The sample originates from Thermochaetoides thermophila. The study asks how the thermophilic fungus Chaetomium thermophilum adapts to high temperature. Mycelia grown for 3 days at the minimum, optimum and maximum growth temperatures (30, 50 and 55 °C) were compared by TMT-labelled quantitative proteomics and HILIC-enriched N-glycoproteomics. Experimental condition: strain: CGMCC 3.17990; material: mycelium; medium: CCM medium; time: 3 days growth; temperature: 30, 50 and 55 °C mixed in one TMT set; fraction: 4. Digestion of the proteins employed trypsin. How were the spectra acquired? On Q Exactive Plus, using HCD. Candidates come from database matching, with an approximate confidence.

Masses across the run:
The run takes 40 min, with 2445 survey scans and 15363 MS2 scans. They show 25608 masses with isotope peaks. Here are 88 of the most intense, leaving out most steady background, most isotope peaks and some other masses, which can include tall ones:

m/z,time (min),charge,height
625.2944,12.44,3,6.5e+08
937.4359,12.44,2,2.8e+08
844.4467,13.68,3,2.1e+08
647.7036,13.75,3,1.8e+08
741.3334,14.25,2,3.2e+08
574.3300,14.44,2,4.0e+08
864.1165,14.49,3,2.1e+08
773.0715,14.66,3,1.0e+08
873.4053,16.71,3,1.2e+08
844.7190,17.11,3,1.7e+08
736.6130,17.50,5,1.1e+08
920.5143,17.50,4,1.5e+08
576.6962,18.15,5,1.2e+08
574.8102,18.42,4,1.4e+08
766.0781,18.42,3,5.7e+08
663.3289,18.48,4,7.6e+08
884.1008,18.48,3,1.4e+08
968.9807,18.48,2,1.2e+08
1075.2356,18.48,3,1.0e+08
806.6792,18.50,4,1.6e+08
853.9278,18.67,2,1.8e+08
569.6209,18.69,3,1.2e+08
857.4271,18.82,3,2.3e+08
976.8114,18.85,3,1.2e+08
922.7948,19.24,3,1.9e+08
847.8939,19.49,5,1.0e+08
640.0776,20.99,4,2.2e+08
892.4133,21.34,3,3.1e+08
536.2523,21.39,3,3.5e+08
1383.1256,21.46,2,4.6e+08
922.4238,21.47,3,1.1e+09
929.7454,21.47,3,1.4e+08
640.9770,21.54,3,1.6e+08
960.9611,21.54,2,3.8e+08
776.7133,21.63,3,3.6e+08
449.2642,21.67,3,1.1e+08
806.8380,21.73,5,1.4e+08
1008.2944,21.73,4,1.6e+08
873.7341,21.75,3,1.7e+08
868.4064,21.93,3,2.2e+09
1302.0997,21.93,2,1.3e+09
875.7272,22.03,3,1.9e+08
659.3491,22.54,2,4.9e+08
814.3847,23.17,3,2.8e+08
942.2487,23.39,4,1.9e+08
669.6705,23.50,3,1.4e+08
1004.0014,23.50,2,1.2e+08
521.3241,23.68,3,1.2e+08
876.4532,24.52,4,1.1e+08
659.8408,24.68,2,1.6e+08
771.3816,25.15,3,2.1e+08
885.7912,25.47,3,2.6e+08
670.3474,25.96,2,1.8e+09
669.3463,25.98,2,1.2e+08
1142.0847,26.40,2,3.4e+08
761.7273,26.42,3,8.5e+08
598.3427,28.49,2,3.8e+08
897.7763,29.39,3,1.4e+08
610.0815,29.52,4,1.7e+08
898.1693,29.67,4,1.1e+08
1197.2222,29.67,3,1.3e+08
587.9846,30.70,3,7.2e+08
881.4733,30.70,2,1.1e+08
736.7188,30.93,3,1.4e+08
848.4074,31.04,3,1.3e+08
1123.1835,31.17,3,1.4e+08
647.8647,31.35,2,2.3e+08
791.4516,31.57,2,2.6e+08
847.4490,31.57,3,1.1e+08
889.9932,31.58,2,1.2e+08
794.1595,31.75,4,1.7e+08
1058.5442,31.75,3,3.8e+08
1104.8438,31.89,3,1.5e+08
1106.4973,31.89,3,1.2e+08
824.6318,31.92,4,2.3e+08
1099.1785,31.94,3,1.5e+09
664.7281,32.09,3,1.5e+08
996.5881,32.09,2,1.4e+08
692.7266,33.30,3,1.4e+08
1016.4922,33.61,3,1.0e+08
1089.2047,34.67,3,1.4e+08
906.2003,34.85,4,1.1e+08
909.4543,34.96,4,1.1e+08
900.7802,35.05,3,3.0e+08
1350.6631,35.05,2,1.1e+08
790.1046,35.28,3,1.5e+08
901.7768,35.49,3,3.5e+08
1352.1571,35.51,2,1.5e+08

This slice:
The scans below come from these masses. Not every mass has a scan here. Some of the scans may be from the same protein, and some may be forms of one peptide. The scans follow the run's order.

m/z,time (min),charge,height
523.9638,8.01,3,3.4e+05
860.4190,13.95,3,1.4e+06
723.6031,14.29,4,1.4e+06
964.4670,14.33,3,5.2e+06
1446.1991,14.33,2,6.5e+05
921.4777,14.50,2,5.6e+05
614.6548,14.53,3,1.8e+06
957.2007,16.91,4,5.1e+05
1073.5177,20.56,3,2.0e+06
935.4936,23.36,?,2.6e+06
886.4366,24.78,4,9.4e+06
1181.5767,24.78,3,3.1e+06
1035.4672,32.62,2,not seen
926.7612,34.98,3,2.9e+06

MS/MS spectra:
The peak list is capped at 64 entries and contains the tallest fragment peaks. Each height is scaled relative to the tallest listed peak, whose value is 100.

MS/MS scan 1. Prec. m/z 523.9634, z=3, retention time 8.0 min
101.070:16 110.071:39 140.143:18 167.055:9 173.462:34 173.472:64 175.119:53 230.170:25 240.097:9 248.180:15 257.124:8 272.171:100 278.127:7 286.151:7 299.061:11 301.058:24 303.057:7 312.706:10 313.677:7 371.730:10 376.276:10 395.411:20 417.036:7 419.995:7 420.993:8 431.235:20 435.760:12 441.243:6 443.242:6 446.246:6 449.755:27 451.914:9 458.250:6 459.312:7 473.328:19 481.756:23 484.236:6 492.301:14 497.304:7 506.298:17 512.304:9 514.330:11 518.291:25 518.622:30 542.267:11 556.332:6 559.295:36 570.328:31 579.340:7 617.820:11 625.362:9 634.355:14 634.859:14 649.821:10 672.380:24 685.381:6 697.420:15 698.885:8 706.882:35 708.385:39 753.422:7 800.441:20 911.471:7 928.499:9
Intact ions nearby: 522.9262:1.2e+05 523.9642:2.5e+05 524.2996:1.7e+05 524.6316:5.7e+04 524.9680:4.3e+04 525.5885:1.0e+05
Ion assignments:
101.070 immonium Q
175.119 y1
230.170 tag ion
286.151 y2-NH3
431.235 y3
441.243 b5-NH3++
449.755 b5++
497.304 b2-NH3
506.298 b6++
514.330 b2
518.291 precursor-NH3+++
518.622 precursor-NH3+++ isotope
542.267 y4-NH3
559.295 y4
570.328 b7++
625.362 b3-NH3
634.355 b8++
634.859 b8++ isotope
672.380 y5
753.422 b4-NH3
800.441 y6
911.471 y7-NH3
928.499 y7
Call: [TMT6plex]-RQQQQLQQQR - 99%
Source protein: Transcription initiation factor TFIID subunit 12 domain-containing protein (CTHT_0016500, G0S2A1, Chaetomium thermophilum)

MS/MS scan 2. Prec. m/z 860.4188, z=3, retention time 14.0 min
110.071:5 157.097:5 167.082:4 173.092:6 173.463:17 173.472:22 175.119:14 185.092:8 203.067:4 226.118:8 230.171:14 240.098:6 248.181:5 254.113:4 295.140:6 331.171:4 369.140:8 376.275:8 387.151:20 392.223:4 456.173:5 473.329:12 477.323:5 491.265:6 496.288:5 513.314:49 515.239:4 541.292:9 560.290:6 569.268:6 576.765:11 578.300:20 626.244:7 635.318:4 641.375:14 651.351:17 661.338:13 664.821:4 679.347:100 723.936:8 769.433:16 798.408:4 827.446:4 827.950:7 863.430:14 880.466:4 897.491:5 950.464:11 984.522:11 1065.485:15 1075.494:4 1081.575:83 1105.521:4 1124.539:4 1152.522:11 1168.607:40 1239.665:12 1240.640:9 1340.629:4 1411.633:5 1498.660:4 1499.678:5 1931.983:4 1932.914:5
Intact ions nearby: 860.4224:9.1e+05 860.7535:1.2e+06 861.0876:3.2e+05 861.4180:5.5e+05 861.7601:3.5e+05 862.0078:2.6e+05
Ion assignments:
157.097 PS-CO internal
167.082 PS-H2O internal
173.092 TA internal
175.119 y1
185.092 PS internal
203.067 SD internal
226.118 QP internal
230.171 tag ion
387.151 PSSD internal
491.265 b3
496.288 y4-NH3
513.314 y4
541.292 y9++
560.290 b4-H2O
569.268 PSQQQ internal
578.300 b4
641.375 y5
651.351 a5
661.338 b5-H2O
679.347 b5
769.433 y6
863.430 b7
880.466 y7-NH3
897.491 y7
950.464 b8
984.522 y8
1065.485 b9
1081.575 y9
1152.522 b10
1168.607 y10
1411.633 b13
1498.660 b14
Call: [TMT6plex]-SSSSTPSSDSSTASPSQQQPQIR - 99%
Source protein: Mitochondrial inner membrane protease ATP23 (CTHT_0022430, G0S437, Chaetomium thermophilum)

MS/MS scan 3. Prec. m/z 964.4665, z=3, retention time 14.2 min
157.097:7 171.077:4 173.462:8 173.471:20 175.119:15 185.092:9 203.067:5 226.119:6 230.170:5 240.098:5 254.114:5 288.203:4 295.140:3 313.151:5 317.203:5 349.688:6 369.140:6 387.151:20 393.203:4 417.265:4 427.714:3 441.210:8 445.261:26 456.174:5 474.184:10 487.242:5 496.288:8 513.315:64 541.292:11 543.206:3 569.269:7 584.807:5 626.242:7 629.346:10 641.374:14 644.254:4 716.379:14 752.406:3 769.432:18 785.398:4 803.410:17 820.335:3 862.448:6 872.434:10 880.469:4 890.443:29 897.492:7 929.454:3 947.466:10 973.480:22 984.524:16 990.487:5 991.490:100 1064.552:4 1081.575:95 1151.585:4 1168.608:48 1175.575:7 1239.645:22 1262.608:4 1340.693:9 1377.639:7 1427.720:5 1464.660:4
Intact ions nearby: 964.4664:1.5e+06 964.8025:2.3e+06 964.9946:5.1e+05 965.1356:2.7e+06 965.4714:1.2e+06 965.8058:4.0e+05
Against scan 2, the neutral mass is about 312.14 Da heavier. Shared peaks include that scan's y4, y5, y6, y7, y8, y9, y9++ and y10. Moved by the same mass: that scan's b3 to 803.410 (b6 here), b4 to 890.443 (b7 here), b5 to 991.490 (b8 here), b7 to 1175.575 (b10 here), b8 to 1262.608 (b11 here).
Ion assignments:
157.097 PS-CO internal
175.119 y1
185.092 PS internal
203.067 SD internal
226.119 QP internal
230.170 tag ion
288.203 y2
295.140 QPS-H2O internal
313.151 QPS internal
317.203 b1
387.151 PSSD internal
417.265 a2
441.210 PSQQ internal
445.261 b2
474.184 PSSDS internal
496.288 y4-NH3
513.315 y4
541.292 y9++
569.269 PSQQQ internal
584.807 y10++
629.346 b4
641.374 y5
716.379 b5
752.406 y6-NH3
769.432 y6
785.398 b6-H2O
803.410 b6
862.448 a7
872.434 b7-H2O
880.469 y7-NH3
890.443 b7
897.492 y7
973.480 b8-H2O
984.524 y8
991.490 b8
1064.552 y9-NH3
1081.575 y9
1151.585 y10-NH3
1168.608 y10
1175.575 b10
1239.645 y11
1262.608 b11
1340.693 y12
1377.639 b12
1427.720 y13
1464.660 b13
Call: [TMT6plex]-SQPSSSSTPSSDSSTASPSQQQPQIR - 99%
Source protein: Mitochondrial inner membrane protease ATP23 (CTHT_0022430, G0S437, Chaetomium thermophilum)

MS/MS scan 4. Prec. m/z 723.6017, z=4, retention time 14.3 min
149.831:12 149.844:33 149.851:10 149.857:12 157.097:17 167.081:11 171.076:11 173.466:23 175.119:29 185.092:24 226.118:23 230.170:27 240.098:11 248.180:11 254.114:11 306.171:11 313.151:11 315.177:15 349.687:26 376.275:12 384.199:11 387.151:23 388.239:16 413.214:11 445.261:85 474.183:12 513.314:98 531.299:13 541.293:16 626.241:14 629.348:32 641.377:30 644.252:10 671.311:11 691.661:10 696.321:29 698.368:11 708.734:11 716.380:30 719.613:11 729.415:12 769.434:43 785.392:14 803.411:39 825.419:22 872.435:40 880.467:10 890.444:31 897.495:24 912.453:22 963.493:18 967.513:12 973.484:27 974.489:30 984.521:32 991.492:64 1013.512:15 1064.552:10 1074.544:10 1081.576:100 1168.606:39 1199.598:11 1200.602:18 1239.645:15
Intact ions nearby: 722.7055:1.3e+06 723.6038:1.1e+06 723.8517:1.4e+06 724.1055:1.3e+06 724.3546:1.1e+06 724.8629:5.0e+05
The same neutral mass as scan 3, in a different charge state and at about the same time. Shared peaks include scan 3's y5, y6, y7, y8, y9, y9++, y10 and y11.
Ion assignments:
157.097 PS-CO internal
167.081 PS-H2O internal
175.119 y1
185.092 PS internal
226.118 QP internal
230.170 tag ion
313.151 QPS internal
387.151 PSSD internal
445.261 b2
474.183 PSSDS internal
513.314 y4
541.293 y9++
629.348 b4
641.377 y5
698.368 b5-H2O
716.380 b5
769.434 y6
785.392 b6-H2O
803.411 b6
872.435 b7-H2O
880.467 y7-NH3
890.444 b7
897.495 y7
963.493 a8
973.484 b8-H2O
974.489 b8-H2O isotope
984.521 y8
991.492 b8
1064.552 y9-NH3
1081.576 y9
1168.606 y10
1239.645 y11
Call: [TMT6plex]-SQPSSSSTPSSDSSTASPSQQQPQIR - 99%
Source protein: Mitochondrial inner membrane protease ATP23 (CTHT_0022430, G0S437, Chaetomium thermophilum)

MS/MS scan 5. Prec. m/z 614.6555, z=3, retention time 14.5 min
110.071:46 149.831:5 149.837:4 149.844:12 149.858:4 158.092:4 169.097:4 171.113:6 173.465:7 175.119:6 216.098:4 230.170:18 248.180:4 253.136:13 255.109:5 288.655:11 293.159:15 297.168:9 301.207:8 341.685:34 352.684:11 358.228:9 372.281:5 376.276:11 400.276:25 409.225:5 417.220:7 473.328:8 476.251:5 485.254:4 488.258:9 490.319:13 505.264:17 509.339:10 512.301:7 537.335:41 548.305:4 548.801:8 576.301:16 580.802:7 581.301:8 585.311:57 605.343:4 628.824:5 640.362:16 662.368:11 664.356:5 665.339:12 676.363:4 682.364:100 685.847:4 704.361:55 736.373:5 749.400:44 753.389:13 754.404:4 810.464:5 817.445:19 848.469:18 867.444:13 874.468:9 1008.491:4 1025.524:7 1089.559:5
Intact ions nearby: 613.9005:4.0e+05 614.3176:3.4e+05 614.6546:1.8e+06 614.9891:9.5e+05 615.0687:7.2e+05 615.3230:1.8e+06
Ion assignments:
158.092 y1-NH3
169.097 AP internal
171.113 LG internal
175.119 y1
216.098 TN internal
230.170 tag ion
293.159 y6++
341.685 y7++
358.228 b1
417.220 y4
488.258 y5
505.264 b2
512.301 b3-CH4SO
548.305 a3
576.301 b3
585.311 y6
640.362 b4-CH4SO
665.339 y7-NH3
676.363 a4
682.364 y7
704.361 b4
736.373 y8-NH3
810.464 b6-CH4SO
817.445 b5
867.444 y9
874.468 b6
1008.491 y11-NH3
1089.559 b8
Call: [TMT6plex]-QM[Oxidation]AQLGTNAPPAAGNR - 99%
Source protein: DUF788 domain-containing protein (CTHT_0022670, G0S4F9, Chaetomium thermophilum)

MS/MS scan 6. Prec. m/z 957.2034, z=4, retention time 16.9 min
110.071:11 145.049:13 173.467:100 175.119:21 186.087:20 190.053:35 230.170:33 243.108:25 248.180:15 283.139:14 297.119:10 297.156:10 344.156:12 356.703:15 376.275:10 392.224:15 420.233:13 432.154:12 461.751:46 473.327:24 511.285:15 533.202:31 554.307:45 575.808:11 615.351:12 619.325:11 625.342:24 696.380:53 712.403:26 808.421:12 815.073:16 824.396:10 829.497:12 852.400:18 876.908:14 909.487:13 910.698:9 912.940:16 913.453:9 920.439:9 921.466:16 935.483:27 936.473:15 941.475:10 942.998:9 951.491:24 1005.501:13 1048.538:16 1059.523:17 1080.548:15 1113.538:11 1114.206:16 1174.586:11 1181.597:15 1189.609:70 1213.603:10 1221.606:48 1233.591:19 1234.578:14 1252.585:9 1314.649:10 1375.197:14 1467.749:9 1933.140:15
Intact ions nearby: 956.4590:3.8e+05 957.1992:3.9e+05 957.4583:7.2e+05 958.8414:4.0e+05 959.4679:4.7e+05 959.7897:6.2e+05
Ion assignments:
175.119 y1
186.087 GGA internal
190.053 b1
243.108 GQG internal
283.139 GQP internal
297.156 PAQ internal
344.156 NQT internal
432.154 b3
533.202 b4
554.307 y6
625.342 y7
696.380 y8
909.487 y10
942.998 y20++
1048.538 y23-CH4SO++
1080.548 y23++
1189.609 y26-CH4SO++
1221.606 y26++
Call: [Acetyl]-M[Oxidation]NQTPAQGQGQGQPGQGM[Oxidation]ANRPPNAPSAANVAAPGGAPR - 90%
Source protein: Transcription initiation factor TFIID subunit 12 domain-containing protein (CTHT_0016500, G0S2A1, Chaetomium thermophilum)

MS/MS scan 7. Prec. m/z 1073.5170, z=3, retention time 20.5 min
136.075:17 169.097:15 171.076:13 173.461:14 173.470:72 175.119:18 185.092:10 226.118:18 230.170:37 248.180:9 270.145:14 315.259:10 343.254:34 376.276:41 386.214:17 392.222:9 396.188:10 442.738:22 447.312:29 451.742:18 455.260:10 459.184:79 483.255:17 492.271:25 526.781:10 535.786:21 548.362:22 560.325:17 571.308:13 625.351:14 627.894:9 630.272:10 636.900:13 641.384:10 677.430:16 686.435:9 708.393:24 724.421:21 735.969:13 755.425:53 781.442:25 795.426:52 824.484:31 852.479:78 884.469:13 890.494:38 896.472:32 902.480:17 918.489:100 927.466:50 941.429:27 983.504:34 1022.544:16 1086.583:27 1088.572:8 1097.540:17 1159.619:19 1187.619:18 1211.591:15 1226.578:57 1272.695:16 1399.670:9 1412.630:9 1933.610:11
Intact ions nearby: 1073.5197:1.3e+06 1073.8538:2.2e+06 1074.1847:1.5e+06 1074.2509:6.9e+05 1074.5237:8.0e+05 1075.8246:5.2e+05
Ion assignments:
136.075 immonium Y
230.170 tag ion
270.145 PAT internal
315.259 a1
343.254 b1
376.276 y1
447.312 y2
483.255 y7-H2O++
548.362 y3
641.384 b4
708.393 y4
755.425 b5
795.426 y5
890.494 a6
896.472 y6
918.489 b6
983.504 y7
1086.583 b8
1097.540 y8
1187.619 b9
1211.591 y9
1399.670 y11
Call: [TMT6plex]-LPSNNYPATTSGDASNSTNNSTSC[Carbamidomethyl]TAK[TMT6plex] - 99%
Source protein: BHLH domain-containing protein (CTHT_0035840, G0S719, Chaetomium thermophilum)

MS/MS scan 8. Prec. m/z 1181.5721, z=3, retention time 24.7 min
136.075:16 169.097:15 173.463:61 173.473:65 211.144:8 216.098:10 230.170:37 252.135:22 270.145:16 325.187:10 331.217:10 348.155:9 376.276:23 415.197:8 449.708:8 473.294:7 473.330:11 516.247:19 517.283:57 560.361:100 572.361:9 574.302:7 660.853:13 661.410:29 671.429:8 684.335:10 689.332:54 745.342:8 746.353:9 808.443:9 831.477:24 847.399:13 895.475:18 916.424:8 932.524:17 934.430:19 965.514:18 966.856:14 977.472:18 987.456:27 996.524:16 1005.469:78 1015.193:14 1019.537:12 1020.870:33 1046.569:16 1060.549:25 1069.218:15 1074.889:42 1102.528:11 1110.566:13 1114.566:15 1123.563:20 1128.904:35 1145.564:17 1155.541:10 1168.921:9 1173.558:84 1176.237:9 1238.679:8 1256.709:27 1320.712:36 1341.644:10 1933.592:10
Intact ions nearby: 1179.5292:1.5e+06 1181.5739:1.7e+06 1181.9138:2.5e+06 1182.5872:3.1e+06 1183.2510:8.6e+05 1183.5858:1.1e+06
Ion assignments:
136.075 immonium Y
169.097 AP internal
211.144 PL internal
216.098 NT internal
230.170 tag ion
252.135 PAT-H2O internal
270.145 PAT internal
325.187 PLN internal
331.217 b1
376.276 y1
517.283 b3
560.361 y3
574.302 b4
660.853 y10++
661.410 y4
689.332 b5
746.353 b6
808.443 y5
831.477 y6-CH4SO
847.399 b7
895.475 y6
916.424 b8-H2O
932.524 y7-CH4SO
934.430 b8
977.472 a9
987.456 b9-H2O
996.524 y7
1005.469 b9
1046.569 y8-CH4SO
1102.528 b10
1110.566 y8
1145.564 a11
1155.541 b11-H2O
1173.558 b11
1256.709 y10-CH4SO
1320.712 y10
1341.644 b13
Call: [TMT6plex]-TAN[Deamidated]GN[Deamidated]GTSAPAPATYTVDSNTPLNTSM[Oxidation]TPSK[TMT6plex] - 98%
Source protein: Arginase (CTHT_0049080, G0SB67, Chaetomium thermophilum)

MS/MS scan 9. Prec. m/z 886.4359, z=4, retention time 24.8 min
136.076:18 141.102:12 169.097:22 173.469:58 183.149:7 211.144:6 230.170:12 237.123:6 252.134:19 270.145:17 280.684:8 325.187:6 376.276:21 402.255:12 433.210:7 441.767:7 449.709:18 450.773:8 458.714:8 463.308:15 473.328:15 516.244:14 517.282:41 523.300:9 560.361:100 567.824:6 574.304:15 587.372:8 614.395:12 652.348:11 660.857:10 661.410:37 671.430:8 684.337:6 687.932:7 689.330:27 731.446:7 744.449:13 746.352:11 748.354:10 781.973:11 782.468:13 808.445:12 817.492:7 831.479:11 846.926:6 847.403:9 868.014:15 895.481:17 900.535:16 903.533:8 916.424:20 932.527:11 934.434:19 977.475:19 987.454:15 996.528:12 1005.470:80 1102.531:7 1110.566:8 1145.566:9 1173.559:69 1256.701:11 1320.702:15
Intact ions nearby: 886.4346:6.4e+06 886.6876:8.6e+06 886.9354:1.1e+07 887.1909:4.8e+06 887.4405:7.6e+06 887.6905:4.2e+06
Same neutral mass as scan 8, at another charge and at about the same time. Shared peaks include that scan's y3, y4, y5, y6, y7, y8, y10 and y10++.
Ion assignments:
136.076 immonium Y
141.102 AP-CO internal
169.097 AP internal
183.149 PL-CO internal
211.144 PL internal
230.170 tag ion
252.134 PAT-H2O internal
270.145 PAT internal
280.684 y3++
325.187 PLN internal
376.276 y1
402.255 b2
433.210 PATY internal
463.308 y2
517.282 b3
560.361 y3
574.304 b4
652.348 y10-NH3++
660.857 y10++
661.410 y4
689.330 b5
744.449 y5-CH4SO
746.352 b6
808.445 y5
831.479 y6-CH4SO
847.403 b7
895.481 y6
916.424 b8-H2O
932.527 y7-CH4SO
934.434 b8
977.475 a9
987.454 b9-H2O
996.528 y7
1005.470 b9
1102.531 b10
1110.566 y8
1145.566 a11
1173.559 b11
1256.701 y10-CH4SO
1320.702 y10
Call: [TMT6plex]-TAN[Deamidated]GN[Deamidated]GTSAPAPATYTVDSNTPLNTSM[Oxidation]TPSK[TMT6plex] - 98%
Source protein: Arginase (CTHT_0049080, G0SB67, Chaetomium thermophilum)

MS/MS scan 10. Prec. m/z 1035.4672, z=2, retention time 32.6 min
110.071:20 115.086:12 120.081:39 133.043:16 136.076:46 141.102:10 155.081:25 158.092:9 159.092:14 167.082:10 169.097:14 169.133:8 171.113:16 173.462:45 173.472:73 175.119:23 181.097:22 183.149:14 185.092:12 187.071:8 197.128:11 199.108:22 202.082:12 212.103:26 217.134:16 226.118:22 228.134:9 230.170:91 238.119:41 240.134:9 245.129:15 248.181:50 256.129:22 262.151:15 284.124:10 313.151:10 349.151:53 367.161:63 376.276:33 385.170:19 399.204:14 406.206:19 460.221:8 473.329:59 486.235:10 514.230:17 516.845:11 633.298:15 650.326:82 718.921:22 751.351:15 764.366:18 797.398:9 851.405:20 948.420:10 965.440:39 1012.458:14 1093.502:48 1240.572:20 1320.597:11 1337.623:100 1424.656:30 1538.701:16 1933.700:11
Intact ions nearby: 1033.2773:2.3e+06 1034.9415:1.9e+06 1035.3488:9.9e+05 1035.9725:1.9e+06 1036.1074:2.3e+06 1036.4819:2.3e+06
Ion assignments:
120.081 immonium F
155.081 GP internal
158.092 y1-NH3
167.082 SP-H2O internal
171.113 PT-CO internal
175.119 y1
181.097 PT-H2O internal
185.092 SP internal
187.071 b2
199.108 PT internal
202.082 NS internal
212.103 NP internal
217.134 PF-CO internal
245.129 PF internal
256.129 a3
262.151 y2
284.124 b3
349.151 FNS internal
367.161 b4-H2O
385.170 b4
406.206 y4
460.221 PTFN internal
514.230 b5-H2O
633.298 y6-NH3
650.326 y6
764.366 y7
851.405 y8
948.420 y9-NH3
965.440 y9
1093.502 y11
1240.572 y12
1320.597 y13-NH3
1337.623 y13
1424.656 y14
1538.701 y15
Call: [Acetyl]-SGPTFNSPFGANSNPFGSSR - 99%
Source protein: cAMP-dependent protein kinase regulatory subunit (CTHT_0052350, G0SDM9, Chaetomium thermophilum)

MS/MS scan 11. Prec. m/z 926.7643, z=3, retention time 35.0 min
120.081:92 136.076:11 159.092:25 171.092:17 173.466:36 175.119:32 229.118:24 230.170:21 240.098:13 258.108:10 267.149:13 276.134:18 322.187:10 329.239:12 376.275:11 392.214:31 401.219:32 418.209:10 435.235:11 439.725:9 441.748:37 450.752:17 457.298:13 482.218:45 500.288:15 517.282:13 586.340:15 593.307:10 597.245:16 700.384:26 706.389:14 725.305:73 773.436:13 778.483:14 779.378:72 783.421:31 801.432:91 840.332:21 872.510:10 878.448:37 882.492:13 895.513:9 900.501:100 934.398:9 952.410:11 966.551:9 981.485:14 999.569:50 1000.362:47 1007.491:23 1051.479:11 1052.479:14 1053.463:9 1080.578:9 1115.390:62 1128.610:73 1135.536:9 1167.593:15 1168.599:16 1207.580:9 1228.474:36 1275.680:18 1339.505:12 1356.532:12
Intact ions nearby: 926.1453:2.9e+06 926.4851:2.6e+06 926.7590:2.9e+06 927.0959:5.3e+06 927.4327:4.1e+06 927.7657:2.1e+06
Ion assignments:
120.081 immonium F
175.119 y1
229.118 VE internal
230.170 tag ion
240.098 QE-H2O internal
258.108 QE internal
276.134 FQ internal
322.187 y2
329.239 b1
457.298 b2
482.218 y3
586.340 b3
597.245 y4
700.384 b4
725.305 y6
773.436 a5
783.421 b5-H2O
801.432 b5
840.332 y7
872.510 a6
882.492 b6-H2O
900.501 b6
999.569 b7
1000.362 y8
1115.390 y9
1128.610 b8
1228.474 y10
1275.680 b9
1339.505 y11-NH3
1356.532 y11
Call: [TMT6plex]-VQENTVVEFFQLDC[Carbamidomethyl]DGADC[Carbamidomethyl]FR - 99%
Source protein: Carboxylic ester hydrolase (CTHT_0019650, G0S349, Chaetomium thermophilum)

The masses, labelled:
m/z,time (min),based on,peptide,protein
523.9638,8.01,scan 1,[TMT6plex]-RQQQQLQQQR,Transcription initiation factor TFIID subunit 12 domain-containing protein (G0S2A1)
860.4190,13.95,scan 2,[TMT6plex]-SSSSTPSSDSSTASPSQQQPQIR,Mitochondrial inner membrane protease ATP23 (G0S437)
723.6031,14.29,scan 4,[TMT6plex]-SQPSSSSTPSSDSSTASPSQQQPQIR,Mitochondrial inner membrane protease ATP23 (G0S437)
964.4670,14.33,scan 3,[TMT6plex]-SQPSSSSTPSSDSSTASPSQQQPQIR,Mitochondrial inner membrane protease ATP23 (G0S437)
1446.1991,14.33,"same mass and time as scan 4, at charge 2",[TMT6plex]-SQPSSSSTPSSDSSTASPSQQQPQIR,Mitochondrial inner membrane protease ATP23 (G0S437)
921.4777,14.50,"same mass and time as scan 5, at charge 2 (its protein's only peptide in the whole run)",[TMT6plex]-QM[Oxidation]AQLGTNAPPAAGNR,DUF788 domain-containing protein (G0S4F9) (rests on one peptide)
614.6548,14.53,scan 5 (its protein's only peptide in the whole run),[TMT6plex]-QM[Oxidation]AQLGTNAPPAAGNR,DUF788 domain-containing protein (G0S4F9) (rests on one peptide)
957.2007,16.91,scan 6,[Acetyl]-M[Oxidation]NQTPAQGQGQGQPGQGM[Oxidation]ANRPPNAPSAANVAAPGGAPR,Transcription initiation factor TFIID subunit 12 domain-containing protein (G0S2A1)
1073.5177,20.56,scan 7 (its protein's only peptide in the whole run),[TMT6plex]-LPSNNYPATTSGDASNSTNNSTSC[Carbamidomethyl]TAK[TMT6plex],BHLH domain-containing protein (G0S719) (rests on one peptide)
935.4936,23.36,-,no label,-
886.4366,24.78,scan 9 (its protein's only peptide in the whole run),[TMT6plex]-TAN[Deamidated]GN[Deamidated]GTSAPAPATYTVDSNTPLNTSM[Oxidation]TPSK[TMT6plex],Arginase (G0SB67) (rests on one peptide)
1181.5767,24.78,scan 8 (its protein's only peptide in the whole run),[TMT6plex]-TAN[Deamidated]GN[Deamidated]GTSAPAPATYTVDSNTPLNTSM[Oxidation]TPSK[TMT6plex],Arginase (G0SB67) (rests on one peptide)
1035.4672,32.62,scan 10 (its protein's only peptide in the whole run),[Acetyl]-SGPTFNSPFGANSNPFGSSR,cAMP-dependent protein kinase regulatory subunit (G0SDM9) (rests on one peptide)
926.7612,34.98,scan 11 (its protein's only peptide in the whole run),[TMT6plex]-VQENTVVEFFQLDC[Carbamidomethyl]DGADC[Carbamidomethyl]FR,Carboxylic ester hydrolase (G0S349) (rests on one peptide)

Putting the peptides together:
- Scans 1 and 6: 2 peptides of Transcription initiation factor TFIID subunit 12 domain-containing protein (CTHT_0016500, G0S2A1, Chaetomium thermophilum). These scans cover residues 1-39 and 108-117 of its 770 residues.
- Scans 2, 3 and 4: 2 peptides of Mitochondrial inner membrane protease ATP23 (CTHT_0022430, G0S437, Chaetomium thermophilum). These scans cover residues 4-29 of its 266 residues.